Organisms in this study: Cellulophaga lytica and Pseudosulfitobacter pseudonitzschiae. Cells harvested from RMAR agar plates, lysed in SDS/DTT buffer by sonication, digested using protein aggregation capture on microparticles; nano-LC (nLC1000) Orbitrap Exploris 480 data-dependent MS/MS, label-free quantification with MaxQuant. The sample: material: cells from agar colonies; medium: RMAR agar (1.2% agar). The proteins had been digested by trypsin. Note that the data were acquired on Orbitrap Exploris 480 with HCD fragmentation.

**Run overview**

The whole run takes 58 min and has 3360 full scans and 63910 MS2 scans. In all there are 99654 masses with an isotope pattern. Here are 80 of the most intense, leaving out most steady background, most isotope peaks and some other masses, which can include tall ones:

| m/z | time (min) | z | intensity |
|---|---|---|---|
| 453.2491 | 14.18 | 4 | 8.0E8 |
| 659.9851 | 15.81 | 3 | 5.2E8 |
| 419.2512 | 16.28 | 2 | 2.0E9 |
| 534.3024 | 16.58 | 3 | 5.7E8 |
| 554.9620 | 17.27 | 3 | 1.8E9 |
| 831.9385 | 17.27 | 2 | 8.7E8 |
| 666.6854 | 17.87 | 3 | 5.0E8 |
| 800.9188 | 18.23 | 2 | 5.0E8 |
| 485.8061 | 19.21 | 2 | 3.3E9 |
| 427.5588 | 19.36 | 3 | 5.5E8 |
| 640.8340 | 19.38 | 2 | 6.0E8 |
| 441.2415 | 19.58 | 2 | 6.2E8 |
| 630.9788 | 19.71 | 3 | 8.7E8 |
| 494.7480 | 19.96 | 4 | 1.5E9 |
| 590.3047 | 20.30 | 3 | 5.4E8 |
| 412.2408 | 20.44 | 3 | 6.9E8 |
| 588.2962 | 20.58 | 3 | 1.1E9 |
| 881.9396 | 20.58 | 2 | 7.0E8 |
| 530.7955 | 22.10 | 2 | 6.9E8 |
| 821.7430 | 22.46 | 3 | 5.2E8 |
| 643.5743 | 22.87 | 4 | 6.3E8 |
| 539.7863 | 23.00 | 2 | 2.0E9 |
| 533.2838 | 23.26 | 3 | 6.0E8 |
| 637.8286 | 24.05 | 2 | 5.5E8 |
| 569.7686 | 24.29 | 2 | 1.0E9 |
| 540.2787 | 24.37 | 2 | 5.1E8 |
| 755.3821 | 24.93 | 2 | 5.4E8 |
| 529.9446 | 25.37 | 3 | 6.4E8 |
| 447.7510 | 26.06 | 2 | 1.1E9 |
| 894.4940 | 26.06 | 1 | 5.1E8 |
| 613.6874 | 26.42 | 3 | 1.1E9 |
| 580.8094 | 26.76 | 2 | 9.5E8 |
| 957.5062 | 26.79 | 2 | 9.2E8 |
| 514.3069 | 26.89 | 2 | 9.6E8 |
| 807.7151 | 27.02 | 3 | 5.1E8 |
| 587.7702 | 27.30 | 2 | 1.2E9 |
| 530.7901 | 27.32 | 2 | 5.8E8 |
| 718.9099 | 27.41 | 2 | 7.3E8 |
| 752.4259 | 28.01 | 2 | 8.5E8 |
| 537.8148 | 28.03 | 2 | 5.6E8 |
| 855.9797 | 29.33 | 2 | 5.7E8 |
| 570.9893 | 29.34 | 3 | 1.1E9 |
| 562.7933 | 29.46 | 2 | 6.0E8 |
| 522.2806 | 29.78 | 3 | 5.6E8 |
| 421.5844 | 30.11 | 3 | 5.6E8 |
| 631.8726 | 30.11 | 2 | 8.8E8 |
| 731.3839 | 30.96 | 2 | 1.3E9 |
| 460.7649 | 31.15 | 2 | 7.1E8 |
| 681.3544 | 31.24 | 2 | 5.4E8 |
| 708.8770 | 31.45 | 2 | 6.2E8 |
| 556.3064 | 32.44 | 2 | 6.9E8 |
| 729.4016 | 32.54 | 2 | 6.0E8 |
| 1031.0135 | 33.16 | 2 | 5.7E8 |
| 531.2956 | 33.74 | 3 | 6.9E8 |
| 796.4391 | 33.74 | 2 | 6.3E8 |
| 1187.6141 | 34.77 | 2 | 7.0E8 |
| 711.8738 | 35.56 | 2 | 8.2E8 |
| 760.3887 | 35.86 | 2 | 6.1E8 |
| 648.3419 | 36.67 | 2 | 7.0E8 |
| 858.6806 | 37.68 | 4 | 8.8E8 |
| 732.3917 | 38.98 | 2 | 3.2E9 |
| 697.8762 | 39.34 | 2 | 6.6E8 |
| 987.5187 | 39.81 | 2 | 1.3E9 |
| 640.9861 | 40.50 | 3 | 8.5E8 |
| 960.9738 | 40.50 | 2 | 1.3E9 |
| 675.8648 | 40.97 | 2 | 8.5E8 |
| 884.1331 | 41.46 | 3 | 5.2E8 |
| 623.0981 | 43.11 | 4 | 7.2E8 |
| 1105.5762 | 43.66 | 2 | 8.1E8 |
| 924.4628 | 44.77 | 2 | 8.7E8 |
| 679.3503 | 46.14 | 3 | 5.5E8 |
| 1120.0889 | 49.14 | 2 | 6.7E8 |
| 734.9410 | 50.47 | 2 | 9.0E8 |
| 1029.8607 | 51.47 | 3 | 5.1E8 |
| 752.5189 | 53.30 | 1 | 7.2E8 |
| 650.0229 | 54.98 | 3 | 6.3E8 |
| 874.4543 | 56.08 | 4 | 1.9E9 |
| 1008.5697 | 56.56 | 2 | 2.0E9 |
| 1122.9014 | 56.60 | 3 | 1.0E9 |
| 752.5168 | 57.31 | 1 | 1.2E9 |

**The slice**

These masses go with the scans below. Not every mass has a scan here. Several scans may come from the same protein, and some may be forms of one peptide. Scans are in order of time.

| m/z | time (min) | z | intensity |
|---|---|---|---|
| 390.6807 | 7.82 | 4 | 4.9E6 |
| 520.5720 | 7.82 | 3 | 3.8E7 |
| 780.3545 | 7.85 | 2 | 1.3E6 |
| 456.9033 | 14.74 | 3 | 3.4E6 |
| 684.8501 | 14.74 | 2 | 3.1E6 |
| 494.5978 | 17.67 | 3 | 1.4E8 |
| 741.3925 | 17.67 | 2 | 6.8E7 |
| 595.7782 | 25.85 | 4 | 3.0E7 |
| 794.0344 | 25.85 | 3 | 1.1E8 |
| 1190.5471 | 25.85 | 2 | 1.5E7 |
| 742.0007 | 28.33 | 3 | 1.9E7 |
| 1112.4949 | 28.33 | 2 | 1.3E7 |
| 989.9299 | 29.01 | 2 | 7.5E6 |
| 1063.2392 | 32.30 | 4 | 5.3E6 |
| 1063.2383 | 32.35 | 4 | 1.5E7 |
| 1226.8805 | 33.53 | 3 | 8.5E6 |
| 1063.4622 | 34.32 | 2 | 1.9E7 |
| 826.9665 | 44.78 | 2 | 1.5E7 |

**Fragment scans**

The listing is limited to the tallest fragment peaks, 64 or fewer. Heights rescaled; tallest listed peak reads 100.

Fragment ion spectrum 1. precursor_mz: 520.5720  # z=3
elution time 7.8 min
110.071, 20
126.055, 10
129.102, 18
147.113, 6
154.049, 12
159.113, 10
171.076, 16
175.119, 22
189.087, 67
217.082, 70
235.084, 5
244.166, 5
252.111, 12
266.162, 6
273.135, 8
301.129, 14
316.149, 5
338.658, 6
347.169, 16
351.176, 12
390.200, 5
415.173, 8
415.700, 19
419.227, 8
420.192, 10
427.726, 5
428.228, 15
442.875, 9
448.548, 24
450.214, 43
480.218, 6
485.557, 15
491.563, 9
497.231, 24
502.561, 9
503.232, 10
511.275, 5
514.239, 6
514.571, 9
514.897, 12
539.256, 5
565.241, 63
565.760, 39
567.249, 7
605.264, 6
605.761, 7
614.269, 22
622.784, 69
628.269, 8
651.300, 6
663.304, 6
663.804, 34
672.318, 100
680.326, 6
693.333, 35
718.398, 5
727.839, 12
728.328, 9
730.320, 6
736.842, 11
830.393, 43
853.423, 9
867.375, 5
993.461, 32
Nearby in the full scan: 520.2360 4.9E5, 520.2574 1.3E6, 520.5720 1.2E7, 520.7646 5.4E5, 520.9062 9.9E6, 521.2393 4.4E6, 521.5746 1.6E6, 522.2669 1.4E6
Best candidate: SEVNHYHKDGSMR (almost certain, 99%)
Source protein: catalase (Celly_3031, F0RDA6)
Fragment annotation:
| m/z | ion |
|---|---|
| 110.07 | imm H |
| 175.12 | y1 |
| 189.09 | a2 |
| 217.08 | b2 |
| 252.11 | internal NH |
| 266.16 | internal HK |
| 273.14 | internal HY-CO |
| 301.13 | internal HY |
| 316.15 | b3 |
| 338.66 | y6-NH3(2+) |
| 347.17 | y6(2+) |
| 351.18 | internal VNH |
| 415.17 | internal NHY |
| 415.70 | y7(2+) |
| 448.55 | y11(3+) |
| 450.21 | y4 |
| 480.22 | internal EVNH |
| 491.56 | y12(3+) |
| 497.23 | y8(2+) |
| 514.24 | internal VNHY |
| 514.57 | parent-H2O(3+) |
| 514.90 | parent-NH3(3+) |
| 539.26 | a5 |
| 565.24 | y5 |
| 565.76 | y9(2+) |
| 567.25 | b5 |
| 614.27 | y10-NH3(2+) |
| 622.78 | y10(2+) |
| 663.30 | y11-H2O(2+) |
| 663.80 | y11-NH3(2+) |
| 672.32 | y11(2+) |
| 693.33 | y6 |
| 727.84 | y12-H2O(2+) |
| 728.33 | y12-NH3(2+) |
| 730.32 | b6 |
| 736.84 | y12(2+) |
| 830.39 | y7 |
| 867.38 | b7 |
| 993.46 | y8 |

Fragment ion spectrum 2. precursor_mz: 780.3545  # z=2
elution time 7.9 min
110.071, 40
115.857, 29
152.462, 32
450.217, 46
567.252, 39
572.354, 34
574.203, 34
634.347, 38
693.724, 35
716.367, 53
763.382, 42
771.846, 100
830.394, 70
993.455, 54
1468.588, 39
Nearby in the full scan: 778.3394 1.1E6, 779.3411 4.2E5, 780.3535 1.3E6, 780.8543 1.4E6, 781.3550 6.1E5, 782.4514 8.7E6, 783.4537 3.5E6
The same neutral mass as scan 1, in a different charge state and at about the same time. Shared peaks include that scan's b5, y4, y7 and y8.
Best candidate: SEVNHYHKDGSMR (highly likely, 90%)
Source protein: catalase (Celly_3031, F0RDA6)
Fragment annotation:
| m/z | ion |
|---|---|
| 110.07 | imm H |
| 450.22 | y4 |
| 567.25 | b5 |
| 771.85 | parent-NH3(2+) |
| 830.39 | y7 |
| 993.46 | y8 |

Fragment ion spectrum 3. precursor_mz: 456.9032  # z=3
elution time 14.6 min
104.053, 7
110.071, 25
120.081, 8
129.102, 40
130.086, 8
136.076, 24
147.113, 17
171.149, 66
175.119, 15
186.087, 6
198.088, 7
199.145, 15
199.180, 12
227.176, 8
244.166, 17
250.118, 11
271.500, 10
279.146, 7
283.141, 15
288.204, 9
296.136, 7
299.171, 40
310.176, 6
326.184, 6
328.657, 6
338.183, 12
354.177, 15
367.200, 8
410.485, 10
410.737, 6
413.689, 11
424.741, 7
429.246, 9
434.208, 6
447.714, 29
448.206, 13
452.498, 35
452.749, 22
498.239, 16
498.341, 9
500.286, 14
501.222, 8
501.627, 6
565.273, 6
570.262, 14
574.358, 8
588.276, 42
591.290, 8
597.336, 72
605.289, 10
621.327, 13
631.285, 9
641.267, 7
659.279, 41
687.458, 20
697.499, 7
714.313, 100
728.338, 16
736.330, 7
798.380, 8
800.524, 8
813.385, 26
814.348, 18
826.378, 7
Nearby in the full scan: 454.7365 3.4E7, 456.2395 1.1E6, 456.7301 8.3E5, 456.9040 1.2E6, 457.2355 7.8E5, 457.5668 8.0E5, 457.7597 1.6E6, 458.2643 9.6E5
Best candidate: GTHYEALPANAPK (almost certain, 99%)
Source protein: catalase (Celly_3031, F0RDA6)
Fragment annotation:
| m/z | ion |
|---|---|
| 110.07 | imm H |
| 129.10 | y1-H2O |
| 130.09 | y1-NH3 |
| 136.08 | imm Y |
| 147.11 | y1 |
| 244.17 | y2 |
| 283.14 | internal PAN |
| 296.14 | b3 |
| 299.17 | y6(2+) |
| 354.18 | internal PANA |
| 429.25 | y4 |
| 500.29 | y5 |
| 597.34 | y6 |
| 631.29 | a6 |
| 641.27 | b6-H2O |
| 659.28 | b6 |

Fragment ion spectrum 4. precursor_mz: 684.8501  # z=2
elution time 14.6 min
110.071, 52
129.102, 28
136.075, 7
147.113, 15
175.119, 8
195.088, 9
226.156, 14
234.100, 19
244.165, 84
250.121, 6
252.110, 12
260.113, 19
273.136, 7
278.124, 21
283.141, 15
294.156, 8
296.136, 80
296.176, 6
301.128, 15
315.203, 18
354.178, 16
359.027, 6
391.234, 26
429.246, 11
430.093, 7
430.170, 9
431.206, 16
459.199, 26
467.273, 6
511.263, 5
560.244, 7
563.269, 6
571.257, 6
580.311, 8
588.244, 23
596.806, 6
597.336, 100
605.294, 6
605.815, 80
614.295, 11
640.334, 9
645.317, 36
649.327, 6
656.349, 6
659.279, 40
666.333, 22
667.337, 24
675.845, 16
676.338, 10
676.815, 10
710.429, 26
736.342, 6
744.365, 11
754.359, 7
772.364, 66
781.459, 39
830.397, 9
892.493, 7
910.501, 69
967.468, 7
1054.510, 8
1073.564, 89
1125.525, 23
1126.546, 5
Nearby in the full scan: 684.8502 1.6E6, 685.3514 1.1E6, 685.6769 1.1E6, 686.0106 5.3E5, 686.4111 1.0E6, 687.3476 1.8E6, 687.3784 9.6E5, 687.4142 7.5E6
Same neutral mass as scan 3, in a different charge state and at about the same time. Shared peaks include that scan's b3, b6, y1, y2, y4 and y6.
Best candidate: GTHYEALPANAPK (almost certain, 99%)
Source protein: catalase (Celly_3031, F0RDA6)
Fragment annotation:
| m/z | ion |
|---|---|
| 110.07 | imm H |
| 129.10 | y1-H2O |
| 136.08 | imm Y |
| 147.11 | y1 |
| 226.16 | y2-H2O |
| 244.17 | y2 |
| 273.14 | internal HY-CO |
| 278.12 | b3-H2O |
| 283.14 | internal PAN |
| 296.14 | b3 |
| 301.13 | internal HY |
| 315.20 | y3 |
| 354.18 | internal PANA |
| 391.23 | y8(2+) |
| 429.25 | y4 |
| 430.17 | internal HYE |
| 431.21 | a4 |
| 459.20 | b4 |
| 560.24 | a5 |
| 563.27 | b11(2+) |
| 580.31 | y6-NH3 |
| 588.24 | b5 |
| 596.81 | y11-H2O(2+) |
| 597.34 | y6 |
| 605.82 | y11(2+) |
| 659.28 | b6 |
| 675.85 | parent-H2O(2+) |
| 676.34 | parent-NH3(2+) |
| 744.37 | a7 |
| 754.36 | b7-H2O |
| 772.36 | b7 |
| 781.46 | y8 |
| 892.49 | y9-H2O |
| 910.50 | y9 |
| 1073.56 | y10 |
| 1125.53 | b11 |

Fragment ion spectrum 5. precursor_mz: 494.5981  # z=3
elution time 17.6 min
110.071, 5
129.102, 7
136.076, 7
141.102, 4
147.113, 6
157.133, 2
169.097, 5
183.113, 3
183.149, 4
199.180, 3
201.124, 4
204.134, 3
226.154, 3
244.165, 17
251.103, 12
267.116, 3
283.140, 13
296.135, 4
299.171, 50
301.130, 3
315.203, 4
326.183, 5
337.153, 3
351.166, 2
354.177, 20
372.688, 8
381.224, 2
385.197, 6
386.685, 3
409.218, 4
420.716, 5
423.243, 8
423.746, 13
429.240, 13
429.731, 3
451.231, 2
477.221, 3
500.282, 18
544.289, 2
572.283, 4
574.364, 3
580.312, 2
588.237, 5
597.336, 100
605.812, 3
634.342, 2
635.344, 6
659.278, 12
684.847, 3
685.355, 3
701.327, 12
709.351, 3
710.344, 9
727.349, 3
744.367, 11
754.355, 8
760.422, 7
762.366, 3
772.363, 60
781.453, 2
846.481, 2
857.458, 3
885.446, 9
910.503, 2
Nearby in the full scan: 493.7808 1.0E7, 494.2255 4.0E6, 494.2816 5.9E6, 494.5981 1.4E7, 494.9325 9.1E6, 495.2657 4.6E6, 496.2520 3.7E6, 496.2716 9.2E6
Against scan 3, the neutral mass is about 113.08 Da heavier. Shared peaks include scan 3's y1, y2, y5, y6 and y6(2+). Moved by the same mass: scan 3's b3 to 409.22 (b4 here), b6 to 772.36 (b7 here).
Best candidate: LGTHYEALPANAPK (almost certain, 99%)
Source protein: catalase (Celly_3031, F0RDA6)
Fragment annotation:
| m/z | ion |
|---|---|
| 110.07 | imm H |
| 129.10 | y1-H2O |
| 136.08 | imm Y |
| 141.10 | internal PA-CO |
| 147.11 | y1 |
| 169.10 | internal PA |
| 226.15 | y2-H2O |
| 244.17 | y2 |
| 283.14 | internal PAN |
| 296.14 | internal GTH |
| 299.17 | y6(2+) |
| 301.13 | internal HY |
| 315.20 | y3 |
| 351.17 | b6(2+) |
| 354.18 | internal PANA |
| 381.22 | a4 |
| 386.69 | b7(2+) |
| 409.22 | b4 |
| 451.23 | internal PANAP |
| 500.28 | y5 |
| 544.29 | a5 |
| 572.28 | b5 |
| 580.31 | y6-NH3 |
| 597.34 | y6 |
| 605.81 | y11(2+) |
| 684.85 | y13(2+) |
| 701.33 | b6 |
| 744.37 | a7 |
| 754.36 | b7-H2O |
| 772.36 | b7 |
| 781.45 | y8 |
| 885.45 | b8 |
| 910.50 | y9 |

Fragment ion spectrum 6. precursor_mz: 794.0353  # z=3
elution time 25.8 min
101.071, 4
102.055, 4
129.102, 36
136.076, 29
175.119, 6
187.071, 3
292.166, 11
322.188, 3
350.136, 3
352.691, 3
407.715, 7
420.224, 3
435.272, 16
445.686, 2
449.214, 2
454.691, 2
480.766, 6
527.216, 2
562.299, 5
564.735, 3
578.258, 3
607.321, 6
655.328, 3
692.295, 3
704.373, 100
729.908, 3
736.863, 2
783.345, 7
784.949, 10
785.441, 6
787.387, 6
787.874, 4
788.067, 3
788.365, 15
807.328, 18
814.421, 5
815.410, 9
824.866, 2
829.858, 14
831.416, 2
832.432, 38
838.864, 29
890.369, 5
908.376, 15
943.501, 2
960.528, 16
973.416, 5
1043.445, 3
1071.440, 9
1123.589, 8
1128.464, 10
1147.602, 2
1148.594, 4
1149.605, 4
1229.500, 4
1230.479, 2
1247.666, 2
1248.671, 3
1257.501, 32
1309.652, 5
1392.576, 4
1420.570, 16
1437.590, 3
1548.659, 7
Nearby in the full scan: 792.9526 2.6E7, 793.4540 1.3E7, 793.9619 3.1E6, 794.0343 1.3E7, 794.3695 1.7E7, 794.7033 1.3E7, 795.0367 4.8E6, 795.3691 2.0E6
Best candidate: RYEENDTYGEYKQPGDLFR (almost certain, 99%)
Source protein: catalase (Celly_3031, F0RDA6)
Fragment annotation:
| m/z | ion |
|---|---|
| 101.07 | imm Q |
| 102.06 | imm E |
| 136.08 | imm Y |
| 175.12 | y1 |
| 187.07 | internal GE |
| 292.17 | internal YK |
| 322.19 | y2 |
| 350.14 | internal YGE |
| 352.69 | y6(2+) |
| 407.72 | y7-H2O(2+) |
| 420.22 | internal YKQ |
| 435.27 | y3 |
| 445.69 | b7-H2O(2+) |
| 449.21 | b3 |
| 454.69 | b7(2+) |
| 480.77 | y8(2+) |
| 527.22 | b8-H2O(2+) |
| 562.30 | y9(2+) |
| 564.74 | b9(2+) |
| 578.26 | b4 |
| 607.32 | y5 |
| 655.33 | y11(2+) |
| 692.30 | b5 |
| 704.37 | y6 |
| 736.86 | y12(2+) |
| 787.39 | y13(2+) |
| 788.37 | parent-NH3(3+) |
| 807.33 | b6 |
| 814.42 | y7-H2O |
| 815.41 | y7-NH3 |
| 829.86 | b13-H2O(2+) |
| 832.43 | y7 |
| 838.86 | b13(2+) |
| 890.37 | b7-H2O |
| 908.38 | b7 |
| 943.50 | y8-NH3 |
| 960.53 | y8 |
| 973.42 | b16(2+) |
| 1043.45 | a8 |
| 1071.44 | b8 |
| 1123.59 | y9 |
| 1128.46 | b9 |
| 1229.50 | a10 |
| 1257.50 | b10 |
| 1309.65 | y11 |
| 1392.58 | a11 |
| 1420.57 | b11 |
| 1548.66 | b12 |

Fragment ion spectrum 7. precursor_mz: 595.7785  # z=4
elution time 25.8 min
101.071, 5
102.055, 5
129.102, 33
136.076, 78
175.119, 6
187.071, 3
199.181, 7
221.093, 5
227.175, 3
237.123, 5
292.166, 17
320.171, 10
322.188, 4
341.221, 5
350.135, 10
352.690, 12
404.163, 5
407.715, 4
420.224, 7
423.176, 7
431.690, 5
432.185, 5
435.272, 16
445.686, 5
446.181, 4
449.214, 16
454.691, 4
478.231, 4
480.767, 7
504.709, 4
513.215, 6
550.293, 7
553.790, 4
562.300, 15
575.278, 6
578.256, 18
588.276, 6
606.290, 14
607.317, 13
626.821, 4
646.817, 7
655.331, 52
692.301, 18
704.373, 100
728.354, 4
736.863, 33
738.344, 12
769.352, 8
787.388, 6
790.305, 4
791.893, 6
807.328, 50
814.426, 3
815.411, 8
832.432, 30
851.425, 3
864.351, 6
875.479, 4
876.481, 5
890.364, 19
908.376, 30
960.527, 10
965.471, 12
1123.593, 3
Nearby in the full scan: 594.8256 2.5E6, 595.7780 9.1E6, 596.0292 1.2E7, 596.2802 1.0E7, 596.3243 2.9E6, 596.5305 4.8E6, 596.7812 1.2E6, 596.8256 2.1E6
Same neutral mass as scan 6, at another charge and at about the same time. Shared peaks include that scan's y7, y8, y8(2+), y9, y9(2+), y11(2+), y12(2+) and y13(2+).
Best candidate: RYEENDTYGEYKQPGDLFR (almost certain, 99%)
Source protein: catalase (Celly_3031, F0RDA6)
Fragment annotation:
| m/z | ion |
|---|---|
| 101.07 | imm Q |
| 102.06 | imm E |
| 136.08 | imm Y |
| 175.12 | y1 |
| 187.07 | internal GE |
| 221.09 | internal YG |
| 292.17 | internal YK |
| 320.17 | b2 |
| 322.19 | y2 |
| 350.14 | internal YGE |
| 352.69 | y6(2+) |
| 404.16 | b6(2+) |
| 407.72 | y7-H2O(2+) |
| 420.22 | internal YKQ |
| 432.19 | b3-NH3 |
| 435.27 | y3 |
| 445.69 | b7-H2O(2+) |
| 446.18 | b7-NH3(2+) |
| 449.21 | b3 |
| 454.69 | b7(2+) |
| 478.23 | internal GEYK |
| 480.77 | y8(2+) |
| 550.29 | y4 |
| 553.79 | y9-NH3(2+) |
| 562.30 | y9(2+) |
| 578.26 | b4 |
| 607.32 | y5 |
| 626.82 | y10(2+) |
| 646.82 | y11-NH3(2+) |
| 655.33 | y11(2+) |
| 692.30 | b5 |
| 704.37 | y6 |
| 728.35 | y12-NH3(2+) |
| 736.86 | y12(2+) |
| 787.39 | y13(2+) |
| 790.31 | b6-NH3 |
| 807.33 | b6 |
| 814.43 | y7-H2O |
| 815.41 | y7-NH3 |
| 832.43 | y7 |
| 890.36 | b7-H2O |
| 908.38 | b7 |
| 960.53 | y8 |
| 1123.59 | y9 |

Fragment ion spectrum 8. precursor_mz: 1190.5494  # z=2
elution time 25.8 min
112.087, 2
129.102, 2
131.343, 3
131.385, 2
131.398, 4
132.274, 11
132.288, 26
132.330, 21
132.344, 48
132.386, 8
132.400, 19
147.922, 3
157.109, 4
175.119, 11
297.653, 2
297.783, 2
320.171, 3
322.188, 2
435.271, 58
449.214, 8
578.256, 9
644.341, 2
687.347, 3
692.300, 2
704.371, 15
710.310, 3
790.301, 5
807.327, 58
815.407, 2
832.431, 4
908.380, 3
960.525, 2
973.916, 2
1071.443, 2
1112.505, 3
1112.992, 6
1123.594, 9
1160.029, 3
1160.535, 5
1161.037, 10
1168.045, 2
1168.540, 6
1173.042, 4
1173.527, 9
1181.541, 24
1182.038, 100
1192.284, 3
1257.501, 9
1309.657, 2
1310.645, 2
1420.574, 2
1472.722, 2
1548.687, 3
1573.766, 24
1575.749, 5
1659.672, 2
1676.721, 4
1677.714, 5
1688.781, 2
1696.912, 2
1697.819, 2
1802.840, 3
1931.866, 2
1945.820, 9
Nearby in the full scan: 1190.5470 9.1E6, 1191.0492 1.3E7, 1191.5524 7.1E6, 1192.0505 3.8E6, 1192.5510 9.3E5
Same neutral mass as scan 6, in a different charge state and at about the same time. The peaks in common include that scan's y1, y2, y3, y6, y7, y8, y9 and y11.
Best candidate: RYEENDTYGEYKQPGDLFR (almost certain, 99%)
Source protein: catalase (Celly_3031, F0RDA6)
Fragment annotation:
| m/z | ion |
|---|---|
| 112.09 | imm R-NH3 |
| 157.11 | y1-H2O |
| 175.12 | y1 |
| 320.17 | b2 |
| 322.19 | y2 |
| 435.27 | y3 |
| 449.21 | b3 |
| 578.26 | b4 |
| 687.35 | y6-NH3 |
| 692.30 | b5 |
| 704.37 | y6 |
| 790.30 | b6-NH3 |
| 807.33 | b6 |
| 815.41 | y7-NH3 |
| 832.43 | y7 |
| 908.38 | b7 |
| 960.53 | y8 |
| 1071.44 | b8 |
| 1112.51 | y18(2+) |
| 1123.59 | y9 |
| 1181.54 | parent-H2O(2+) |
| 1182.04 | parent-NH3(2+) |
| 1257.50 | b10 |
| 1309.66 | y11 |
| 1420.57 | b11 |
| 1472.72 | y12 |
| 1573.77 | y13 |
| 1659.67 | b13-NH3 |
| 1676.72 | b13 |
| 1677.71 | b13 M+1 |
| 1688.78 | y14 |
| 1802.84 | y15 |
| 1931.87 | y16 |
| 1945.82 | b16 |

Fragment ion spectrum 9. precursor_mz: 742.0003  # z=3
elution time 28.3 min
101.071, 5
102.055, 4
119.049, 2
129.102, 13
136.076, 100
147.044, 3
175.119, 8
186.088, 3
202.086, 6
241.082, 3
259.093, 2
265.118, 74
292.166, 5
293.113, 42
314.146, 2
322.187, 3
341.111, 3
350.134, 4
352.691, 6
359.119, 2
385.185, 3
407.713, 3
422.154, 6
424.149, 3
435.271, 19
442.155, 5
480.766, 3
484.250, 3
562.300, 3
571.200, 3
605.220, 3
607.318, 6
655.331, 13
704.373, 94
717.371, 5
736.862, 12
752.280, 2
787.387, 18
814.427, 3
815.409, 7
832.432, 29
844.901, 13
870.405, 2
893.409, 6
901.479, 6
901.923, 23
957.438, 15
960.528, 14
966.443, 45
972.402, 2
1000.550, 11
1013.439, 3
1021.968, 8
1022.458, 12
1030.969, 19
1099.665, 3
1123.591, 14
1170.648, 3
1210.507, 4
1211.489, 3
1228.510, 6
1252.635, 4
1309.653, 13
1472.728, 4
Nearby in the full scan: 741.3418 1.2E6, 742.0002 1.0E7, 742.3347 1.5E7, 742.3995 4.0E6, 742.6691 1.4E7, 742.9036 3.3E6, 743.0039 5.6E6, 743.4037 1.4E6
Relative to scan 6, the neutral mass is about 156.11 Da lighter. The peaks in common include scan 6's y8, y8(2+), y9, y9(2+), y11, y11(2+), y12(2+) and y13(2+). Moved by the same mass: scan 6's b3 to 293.11 (b2 here), b4 to 422.15 (b3 here), b7 to 752.28 (b6 here).
Best candidate: YEENDTYGEYKQPGDLFR (almost certain, 99%)
Source protein: catalase (Celly_3031, F0RDA6)
Fragment annotation:
| m/z | ion |
|---|---|
| 101.07 | imm Q |
| 102.06 | imm E |
| 136.08 | imm Y |
| 175.12 | y1 |
| 241.08 | internal EE-H2O |
| 259.09 | internal EE |
| 265.12 | a2 |
| 292.17 | internal YK |
| 293.11 | b2 |
| 322.19 | y2 |
| 341.11 | internal END-H2O |
| 350.13 | internal YGE |
| 352.69 | y6(2+) |
| 359.12 | internal END |
| 407.71 | y7-H2O(2+) |
| 422.15 | b3 |
| 435.27 | y3 |
| 480.77 | y8(2+) |
| 562.30 | y9(2+) |
| 607.32 | y5 |
| 655.33 | y11(2+) |
| 704.37 | y6 |
| 736.86 | y12(2+) |
| 752.28 | b6 |
| 787.39 | y13(2+) |
| 814.43 | y7-H2O |
| 815.41 | y7-NH3 |
| 832.43 | y7 |
| 844.90 | y14(2+) |
| 893.41 | y15-NH3(2+) |
| 901.92 | y15(2+) |
| 957.44 | y16-H2O(2+) |
| 960.53 | y8 |
| 966.44 | y16(2+) |
| 1021.97 | y17-H2O(2+) |
| 1022.46 | y17-NH3(2+) |
| 1030.97 | y17(2+) |
| 1123.59 | y9 |
| 1252.64 | y10 |
| 1309.65 | y11 |
| 1472.73 | y12 |

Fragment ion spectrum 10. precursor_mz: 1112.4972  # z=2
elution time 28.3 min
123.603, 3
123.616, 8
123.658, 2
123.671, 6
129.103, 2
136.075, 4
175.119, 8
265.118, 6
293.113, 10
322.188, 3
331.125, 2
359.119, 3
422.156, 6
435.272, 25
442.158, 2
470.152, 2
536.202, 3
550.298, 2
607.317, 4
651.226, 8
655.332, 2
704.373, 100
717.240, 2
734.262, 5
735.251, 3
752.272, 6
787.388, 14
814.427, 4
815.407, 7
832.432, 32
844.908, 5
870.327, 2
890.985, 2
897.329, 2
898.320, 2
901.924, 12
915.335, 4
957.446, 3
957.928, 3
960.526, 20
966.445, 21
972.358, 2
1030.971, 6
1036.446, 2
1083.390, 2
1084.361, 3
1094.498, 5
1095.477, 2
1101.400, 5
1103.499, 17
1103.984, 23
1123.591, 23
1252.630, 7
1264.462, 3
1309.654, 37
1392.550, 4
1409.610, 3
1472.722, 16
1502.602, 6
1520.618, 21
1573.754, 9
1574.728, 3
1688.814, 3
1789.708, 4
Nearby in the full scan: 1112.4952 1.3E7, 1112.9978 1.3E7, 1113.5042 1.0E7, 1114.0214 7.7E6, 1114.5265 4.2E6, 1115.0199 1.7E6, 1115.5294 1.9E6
Same neutral mass as scan 9, in a different charge state and at about the same time. The peaks in common include scan 9's y11, y11(2+), y12, y13(2+), y14(2+), y15(2+), y16(2+) and y17(2+).
Best candidate: YEENDTYGEYKQPGDLFR (almost certain, 99%)
Source protein: catalase (Celly_3031, F0RDA6)
Fragment annotation:
| m/z | ion |
|---|---|
| 136.08 | imm Y |
| 175.12 | y1 |
| 265.12 | a2 |
| 293.11 | b2 |
| 322.19 | y2 |
| 331.13 | internal NDT |
| 359.12 | internal END |
| 422.16 | b3 |
| 435.27 | y3 |
| 536.20 | b4 |
| 550.30 | y4 |
| 607.32 | y5 |
| 651.23 | b5 |
| 655.33 | y11(2+) |
| 704.37 | y6 |
| 734.26 | b6-H2O |
| 735.25 | b6-NH3 |
| 752.27 | b6 |
| 787.39 | y13(2+) |
| 814.43 | y7-H2O |
| 815.41 | y7-NH3 |
| 832.43 | y7 |
| 844.91 | y14(2+) |
| 897.33 | b7-H2O |
| 898.32 | b7-NH3 |
| 901.92 | y15(2+) |
| 915.34 | b7 |
| 957.45 | y16-H2O(2+) |
| 957.93 | y16-NH3(2+) |
| 960.53 | y8 |
| 966.45 | y16(2+) |
| 972.36 | b8 |
| 1030.97 | y17(2+) |
| 1083.39 | b9-H2O |
| 1084.36 | b9-NH3 |
| 1101.40 | b9 |
| 1103.50 | parent-H2O(2+) |
| 1103.98 | parent-NH3(2+) |
| 1123.59 | y9 |
| 1252.63 | y10 |
| 1264.46 | b10 |
| 1309.65 | y11 |
| 1392.55 | b11 |
| 1472.72 | y12 |
| 1502.60 | b12-H2O |
| 1520.62 | b12 |
| 1573.75 | y13 |
| 1688.81 | y14 |
| 1789.71 | b15 |

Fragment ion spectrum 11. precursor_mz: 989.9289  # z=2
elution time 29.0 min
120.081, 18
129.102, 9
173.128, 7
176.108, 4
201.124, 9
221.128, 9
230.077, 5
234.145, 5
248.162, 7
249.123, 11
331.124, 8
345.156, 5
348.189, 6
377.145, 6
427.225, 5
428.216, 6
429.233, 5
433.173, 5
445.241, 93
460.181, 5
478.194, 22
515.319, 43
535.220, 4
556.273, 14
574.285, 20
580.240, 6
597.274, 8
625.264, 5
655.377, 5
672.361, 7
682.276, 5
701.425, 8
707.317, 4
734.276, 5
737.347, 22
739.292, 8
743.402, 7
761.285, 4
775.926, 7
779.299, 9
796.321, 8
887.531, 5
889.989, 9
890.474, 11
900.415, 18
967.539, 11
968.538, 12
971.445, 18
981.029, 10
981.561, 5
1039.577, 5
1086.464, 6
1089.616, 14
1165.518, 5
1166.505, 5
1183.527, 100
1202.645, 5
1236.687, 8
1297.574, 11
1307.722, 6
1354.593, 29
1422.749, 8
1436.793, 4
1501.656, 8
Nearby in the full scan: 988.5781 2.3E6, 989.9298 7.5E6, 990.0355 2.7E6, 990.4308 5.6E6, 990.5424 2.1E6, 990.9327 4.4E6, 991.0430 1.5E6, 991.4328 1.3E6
Best candidate: FTNDFGNPDAYYEPNSK (almost certain, 99%)
Source protein: catalase (Celly_3031, F0RDA6)
Fragment annotation:
| m/z | ion |
|---|---|
| 120.08 | imm F |
| 129.10 | y1-H2O |
| 221.13 | a2 |
| 230.08 | internal ND |
| 234.15 | y2 |
| 249.12 | b2 |
| 331.12 | internal TND |
| 345.16 | b3-H2O |
| 348.19 | y3 |
| 377.15 | internal NDF |
| 427.23 | y4-H2O |
| 428.22 | y4-NH3 |
| 445.24 | y4 |
| 460.18 | b4-H2O |
| 478.19 | b4 |
| 556.27 | y5-H2O |
| 574.29 | y5 |
| 625.26 | b5 |
| 682.28 | b6 |
| 737.35 | y6 |
| 739.29 | internal PDAYYE |
| 779.30 | b7-NH3 |
| 796.32 | b7 |
| 900.42 | y7 |
| 971.45 | y8 |
| 1086.46 | y9 |
| 1165.52 | y10-H2O |
| 1166.51 | y10-NH3 |
| 1183.53 | y10 |
| 1297.57 | y11 |
| 1354.59 | y12 |
| 1501.66 | y13 |

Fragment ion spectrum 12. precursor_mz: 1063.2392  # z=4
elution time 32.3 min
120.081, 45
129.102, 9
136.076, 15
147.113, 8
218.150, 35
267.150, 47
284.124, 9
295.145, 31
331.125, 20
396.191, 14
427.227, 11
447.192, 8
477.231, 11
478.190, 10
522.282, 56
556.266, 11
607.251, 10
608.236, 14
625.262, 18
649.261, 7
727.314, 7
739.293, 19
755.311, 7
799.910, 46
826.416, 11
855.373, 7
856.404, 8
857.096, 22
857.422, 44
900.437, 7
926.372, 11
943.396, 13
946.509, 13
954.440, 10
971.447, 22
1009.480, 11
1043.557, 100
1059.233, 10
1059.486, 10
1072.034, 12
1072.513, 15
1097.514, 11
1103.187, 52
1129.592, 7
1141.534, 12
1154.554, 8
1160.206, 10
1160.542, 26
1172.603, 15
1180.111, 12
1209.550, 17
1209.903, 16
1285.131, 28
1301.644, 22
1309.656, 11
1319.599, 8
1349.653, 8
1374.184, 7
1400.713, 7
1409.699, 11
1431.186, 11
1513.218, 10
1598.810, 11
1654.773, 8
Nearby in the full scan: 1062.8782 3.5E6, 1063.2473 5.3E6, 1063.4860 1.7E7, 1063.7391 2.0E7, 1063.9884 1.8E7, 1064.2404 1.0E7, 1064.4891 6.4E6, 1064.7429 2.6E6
Best candidate: FFTNDFGNPDAYYEP[Oxidation]NSKGGAVEDPTVEEPPMKISGDAK (highly likely, 90%)
Source protein: catalase (Celly_3031, F0RDA6)
Fragment annotation:
| m/z | ion |
|---|---|
| 120.08 | imm F |
| 129.10 | y1-H2O |
| 136.08 | imm Y |
| 147.11 | y1 |
| 218.15 | y2 |
| 267.15 | a2 |
| 284.12 | internal PDA |
| 295.15 | b2 |
| 331.13 | internal TND |
| 396.19 | b3 |
| 477.23 | y5 |
| 522.28 | y10(2+) |
| 556.27 | internal PTVEE |
| 607.25 | b5-H2O |
| 608.24 | b5-NH3 |
| 625.26 | b5 |
| 739.29 | internal PDAYYE |
| 755.31 | b6-NH3 |
| 799.91 | y15(2+) |
| 857.10 | y25(3+) |
| 857.42 | y16(2+) |
| 926.37 | b8-NH3 |
| 943.40 | b8 |
| 946.51 | y9 |
| 1043.56 | y10 |
| 1103.19 | y31(3+) |
| 1160.21 | y33(3+) |
| 1160.54 | y33(3+) M+1 |
| 1172.60 | y11 |
| 1285.13 | y25(2+) |
| 1301.64 | y12 |
| 1349.65 | y26(2+) |
| 1400.71 | y13 |
| 1431.19 | y27(2+) |
| 1598.81 | y15 |

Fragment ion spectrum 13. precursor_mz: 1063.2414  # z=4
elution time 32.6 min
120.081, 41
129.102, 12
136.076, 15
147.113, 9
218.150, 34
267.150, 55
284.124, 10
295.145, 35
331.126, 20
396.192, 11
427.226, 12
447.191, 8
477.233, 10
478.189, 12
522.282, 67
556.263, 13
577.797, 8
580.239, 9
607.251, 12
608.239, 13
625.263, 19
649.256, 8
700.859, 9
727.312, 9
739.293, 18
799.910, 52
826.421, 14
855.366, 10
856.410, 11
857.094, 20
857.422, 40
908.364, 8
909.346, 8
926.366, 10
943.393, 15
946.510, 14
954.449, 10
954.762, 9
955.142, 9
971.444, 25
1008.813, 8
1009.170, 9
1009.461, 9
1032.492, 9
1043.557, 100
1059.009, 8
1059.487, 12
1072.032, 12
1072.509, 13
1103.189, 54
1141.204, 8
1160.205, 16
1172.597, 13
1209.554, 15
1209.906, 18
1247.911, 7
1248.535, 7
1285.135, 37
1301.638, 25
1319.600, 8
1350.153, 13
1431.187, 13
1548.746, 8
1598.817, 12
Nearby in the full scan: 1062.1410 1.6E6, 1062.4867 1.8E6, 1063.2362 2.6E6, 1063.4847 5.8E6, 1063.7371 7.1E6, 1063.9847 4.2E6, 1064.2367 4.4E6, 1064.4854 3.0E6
Same precursor as scan 12 and at about the same time. Recurring here: that scan's y15, y15(2+), y16(2+), y25(2+), y25(3+), y27(2+), y31(3+) and y33(3+).
Best candidate: FFTNDFGNPDAYYEP[Oxidation]NSKGGAVEDPTVEEPPMKISGDAK (almost certain, 98%)
Source protein: catalase (Celly_3031, F0RDA6)
Fragment annotation:
| m/z | ion |
|---|---|
| 120.08 | imm F |
| 129.10 | y1-H2O |
| 136.08 | imm Y |
| 147.11 | y1 |
| 218.15 | y2 |
| 267.15 | a2 |
| 284.12 | internal PDA |
| 295.15 | b2 |
| 331.13 | internal TND |
| 396.19 | b3 |
| 447.19 | internal PDAY |
| 477.23 | y5 |
| 522.28 | y10(2+) |
| 556.26 | internal PTVEE |
| 577.80 | y11-H2O(2+) |
| 607.25 | b5-H2O |
| 608.24 | b5-NH3 |
| 625.26 | b5 |
| 700.86 | y13(2+) |
| 739.29 | internal PDAYYE |
| 799.91 | y15(2+) |
| 857.09 | y25(3+) |
| 857.42 | y16(2+) |
| 926.37 | b8-NH3 |
| 943.39 | b8 |
| 946.51 | y9 |
| 954.45 | y27(3+) |
| 1008.81 | y28(3+) |
| 1032.49 | y29(3+) |
| 1043.56 | y10 |
| 1103.19 | y31(3+) |
| 1141.20 | y32(3+) |
| 1160.21 | y33(3+) |
| 1172.60 | y11 |
| 1285.14 | y25(2+) |
| 1301.64 | y12 |
| 1431.19 | y27(2+) |
| 1598.82 | y15 |

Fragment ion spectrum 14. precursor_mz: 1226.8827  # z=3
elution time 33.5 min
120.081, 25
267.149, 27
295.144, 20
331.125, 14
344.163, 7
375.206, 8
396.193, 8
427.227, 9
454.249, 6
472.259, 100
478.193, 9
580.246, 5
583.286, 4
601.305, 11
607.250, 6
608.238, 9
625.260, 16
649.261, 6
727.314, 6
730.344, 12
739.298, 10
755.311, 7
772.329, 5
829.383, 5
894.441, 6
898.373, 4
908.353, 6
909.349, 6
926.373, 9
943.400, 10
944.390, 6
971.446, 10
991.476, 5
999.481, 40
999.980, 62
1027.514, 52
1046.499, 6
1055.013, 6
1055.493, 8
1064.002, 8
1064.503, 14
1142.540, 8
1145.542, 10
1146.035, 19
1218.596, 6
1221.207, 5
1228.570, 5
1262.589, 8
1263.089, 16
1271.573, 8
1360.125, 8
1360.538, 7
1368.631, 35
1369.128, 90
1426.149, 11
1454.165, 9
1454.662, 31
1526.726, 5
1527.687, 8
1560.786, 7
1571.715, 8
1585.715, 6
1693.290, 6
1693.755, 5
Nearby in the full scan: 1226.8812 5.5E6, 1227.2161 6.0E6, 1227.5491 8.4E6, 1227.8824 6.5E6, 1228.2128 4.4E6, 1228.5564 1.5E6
Relative to scan 12, this peptide measures about 571.30 Da lighter. The peaks in common include that scan's b2, b3, b5 and b8. Moved by the same mass: that scan's y9 to 375.21 (y3 here), y10 to 472.26 (y4 here), y11 to 601.31 (y5 here), y12 to 730.34 (y6 here), y15 to 1027.51 (y9 here).
Best candidate: FFTNDFGNPDAYYEP[Oxidation]NSKGGAVEDPTVEEPPMK (almost certain, 99%)
Source protein: catalase (Celly_3031, F0RDA6)
Fragment annotation:
| m/z | ion |
|---|---|
| 120.08 | imm F |
| 267.15 | a2 |
| 295.14 | b2 |
| 331.13 | internal TND |
| 375.21 | y3 |
| 396.19 | b3 |
| 454.25 | y4-H2O |
| 472.26 | y4 |
| 478.19 | internal FTND |
| 583.29 | y5-H2O |
| 601.31 | y5 |
| 607.25 | b5-H2O |
| 608.24 | b5-NH3 |
| 625.26 | b5 |
| 730.34 | y6 |
| 739.30 | internal PDAYYE |
| 755.31 | b6-NH3 |
| 772.33 | b6 |
| 926.37 | b8-NH3 |
| 943.40 | b8 |
| 999.48 | y19(2+) |
| 999.98 | y19(2+) M+1 |
| 1027.51 | y9 |
| 1055.49 | y20-NH3(2+) |
| 1064.00 | y20(2+) |
| 1064.50 | y20(2+) M+1 |
| 1142.54 | y10 |
| 1145.54 | y21(2+) |
| 1146.04 | y21(2+) M+1 |
| 1221.21 | parent-NH3(3+) |
| 1262.59 | y23(2+) |
| 1263.09 | y23(2+) M+1 |
| 1271.57 | y11 |
| 1360.13 | y25-NH3(2+) |
| 1368.63 | y25(2+) |
| 1369.13 | y25(2+) M+1 |
| 1454.17 | y27(2+) |
| 1454.66 | y27(2+) M+1 |
| 1527.69 | y28(2+) |

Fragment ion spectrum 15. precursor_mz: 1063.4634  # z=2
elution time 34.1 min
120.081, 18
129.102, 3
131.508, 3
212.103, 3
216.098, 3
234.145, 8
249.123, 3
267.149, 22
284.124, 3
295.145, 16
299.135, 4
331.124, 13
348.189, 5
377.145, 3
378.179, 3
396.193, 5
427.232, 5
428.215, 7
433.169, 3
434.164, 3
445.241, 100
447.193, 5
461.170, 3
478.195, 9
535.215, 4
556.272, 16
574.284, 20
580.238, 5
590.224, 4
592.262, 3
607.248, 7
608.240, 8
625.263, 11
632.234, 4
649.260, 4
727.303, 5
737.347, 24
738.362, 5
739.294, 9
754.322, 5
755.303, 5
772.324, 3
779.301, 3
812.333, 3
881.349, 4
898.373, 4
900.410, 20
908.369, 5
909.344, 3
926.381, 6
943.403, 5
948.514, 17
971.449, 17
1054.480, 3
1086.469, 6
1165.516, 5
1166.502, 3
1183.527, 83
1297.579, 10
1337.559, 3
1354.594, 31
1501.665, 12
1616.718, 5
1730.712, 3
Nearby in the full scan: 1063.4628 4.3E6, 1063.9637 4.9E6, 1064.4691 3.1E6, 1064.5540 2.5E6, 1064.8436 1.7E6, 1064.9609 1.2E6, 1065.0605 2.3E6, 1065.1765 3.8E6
Compared with scan 11, this peptide measures about 147.07 Da heavier. The peaks in common include that scan's y6, y7, y8, y9, y10, y11, y12 and y13. Moved by the same mass: scan 11's b2 to 396.19 (b3 here), b4 to 625.26 (b5 here), b5 to 772.32 (b6 here), b7 to 943.40 (b8 here).
Best candidate: FFTNDFGNPDAYYEPNSK (almost certain, 99%)
Source protein: catalase (Celly_3031, F0RDA6)
Fragment annotation:
| m/z | ion |
|---|---|
| 120.08 | imm F |
| 129.10 | y1-H2O |
| 212.10 | internal NP |
| 216.10 | internal TN |
| 234.15 | y2 |
| 249.12 | internal FT |
| 267.15 | a2 |
| 284.12 | internal PDA |
| 295.15 | b2 |
| 299.14 | internal PNS |
| 331.12 | internal TND |
| 348.19 | y3 |
| 377.15 | internal NDF |
| 378.18 | b3-H2O |
| 396.19 | b3 |
| 427.23 | y4-H2O |
| 428.22 | y4-NH3 |
| 434.16 | internal NDFG |
| 445.24 | y4 |
| 478.20 | internal FTND |
| 556.27 | y5-H2O |
| 574.28 | y5 |
| 592.26 | y10(2+) |
| 607.25 | b5-H2O |
| 608.24 | b5-NH3 |
| 625.26 | b5 |
| 737.35 | y6 |
| 739.29 | internal PDAYYE |
| 754.32 | b6-H2O |
| 755.30 | b6-NH3 |
| 772.32 | b6 |
| 812.33 | b7-NH3 |
| 900.41 | y7 |
| 943.40 | b8 |
| 971.45 | y8 |
| 1086.47 | y9 |
| 1165.52 | y10-H2O |
| 1166.50 | y10-NH3 |
| 1183.53 | y10 |
| 1297.58 | y11 |
| 1337.56 | y12-NH3 |
| 1354.59 | y12 |
| 1501.67 | y13 |

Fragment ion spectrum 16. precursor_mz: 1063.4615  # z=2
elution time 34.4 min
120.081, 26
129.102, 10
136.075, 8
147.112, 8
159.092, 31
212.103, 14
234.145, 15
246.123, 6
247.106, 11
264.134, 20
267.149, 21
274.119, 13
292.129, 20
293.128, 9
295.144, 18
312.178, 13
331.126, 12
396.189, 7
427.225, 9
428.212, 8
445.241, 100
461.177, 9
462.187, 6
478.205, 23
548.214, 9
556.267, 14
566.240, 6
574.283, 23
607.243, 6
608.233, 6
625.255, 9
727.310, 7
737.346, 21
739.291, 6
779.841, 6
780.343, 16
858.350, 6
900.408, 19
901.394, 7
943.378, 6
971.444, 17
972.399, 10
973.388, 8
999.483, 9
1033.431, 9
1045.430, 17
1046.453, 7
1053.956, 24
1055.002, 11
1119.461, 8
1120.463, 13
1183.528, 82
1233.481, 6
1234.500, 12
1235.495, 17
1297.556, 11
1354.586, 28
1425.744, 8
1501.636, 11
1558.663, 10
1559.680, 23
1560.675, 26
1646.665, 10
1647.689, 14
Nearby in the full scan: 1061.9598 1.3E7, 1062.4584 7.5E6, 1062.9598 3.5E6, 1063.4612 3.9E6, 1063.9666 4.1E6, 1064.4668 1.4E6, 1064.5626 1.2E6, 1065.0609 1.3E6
Same precursor as scan 15 and at about the same time. The peaks in common include that scan's y5, y6, y7, y8, y10, y11, y12 and y13.
Best candidate: FFTNDFGNPDAYYEPNSK (almost certain, 99%)
Source protein: catalase (Celly_3031, F0RDA6)
Fragment annotation:
| m/z | ion |
|---|---|
| 120.08 | imm F |
| 129.10 | y1-H2O |
| 136.08 | imm Y |
| 147.11 | y1 |
| 212.10 | internal NP |
| 234.15 | y2 |
| 267.15 | a2 |
| 295.14 | b2 |
| 331.13 | internal TND |
| 396.19 | b3 |
| 427.23 | y4-H2O |
| 428.21 | y4-NH3 |
| 445.24 | y4 |
| 556.27 | y5-H2O |
| 574.28 | y5 |
| 607.24 | b5-H2O |
| 608.23 | b5-NH3 |
| 625.26 | b5 |
| 737.35 | y6 |
| 739.29 | internal PDAYYE |
| 900.41 | y7 |
| 943.38 | b8 |
| 971.44 | y8 |
| 1183.53 | y10 |
| 1297.56 | y11 |
| 1354.59 | y12 |
| 1501.64 | y13 |

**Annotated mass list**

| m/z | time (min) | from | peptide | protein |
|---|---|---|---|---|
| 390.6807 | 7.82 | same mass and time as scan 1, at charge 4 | SEVNHYHKDGSMR | catalase (F0RDA6) |
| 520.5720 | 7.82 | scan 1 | SEVNHYHKDGSMR | catalase (F0RDA6) |
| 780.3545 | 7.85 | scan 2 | SEVNHYHKDGSMR | catalase (F0RDA6) |
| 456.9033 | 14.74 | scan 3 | GTHYEALPANAPK | catalase (F0RDA6) |
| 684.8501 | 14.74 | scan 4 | GTHYEALPANAPK | catalase (F0RDA6) |
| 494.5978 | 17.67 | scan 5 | LGTHYEALPANAPK | catalase (F0RDA6) |
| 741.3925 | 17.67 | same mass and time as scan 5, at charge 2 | LGTHYEALPANAPK | catalase (F0RDA6) |
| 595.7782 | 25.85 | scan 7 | RYEENDTYGEYKQPGDLFR | catalase (F0RDA6) |
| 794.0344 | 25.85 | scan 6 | RYEENDTYGEYKQPGDLFR | catalase (F0RDA6) |
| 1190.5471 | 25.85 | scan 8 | RYEENDTYGEYKQPGDLFR | catalase (F0RDA6) |
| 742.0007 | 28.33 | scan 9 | YEENDTYGEYKQPGDLFR | catalase (F0RDA6) |
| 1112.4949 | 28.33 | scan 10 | YEENDTYGEYKQPGDLFR | catalase (F0RDA6) |
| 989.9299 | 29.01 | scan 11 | FTNDFGNPDAYYEPNSK | catalase (F0RDA6) |
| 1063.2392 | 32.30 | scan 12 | FFTNDFGNPDAYYEP[Oxidation]NSKGGAVEDPTVEEPPMKISGDAK | catalase (F0RDA6) |
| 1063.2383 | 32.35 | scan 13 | FFTNDFGNPDAYYEP[Oxidation]NSKGGAVEDPTVEEPPMKISGDAK | catalase (F0RDA6) |
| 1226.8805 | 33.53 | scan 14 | FFTNDFGNPDAYYEP[Oxidation]NSKGGAVEDPTVEEPPMK | catalase (F0RDA6) |
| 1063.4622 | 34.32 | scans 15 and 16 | FFTNDFGNPDAYYEPNSK | catalase (F0RDA6) |
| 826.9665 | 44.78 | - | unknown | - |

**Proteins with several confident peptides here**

- Scans 1, 2, 3, 4, 5, 6, 7, 8, 9, 10, 11, 12, 13, 14, 15 and 16: 9 peptides of catalase (Celly_3031, F0RDA6). These scans cover residues 345-429 of its 485 residues.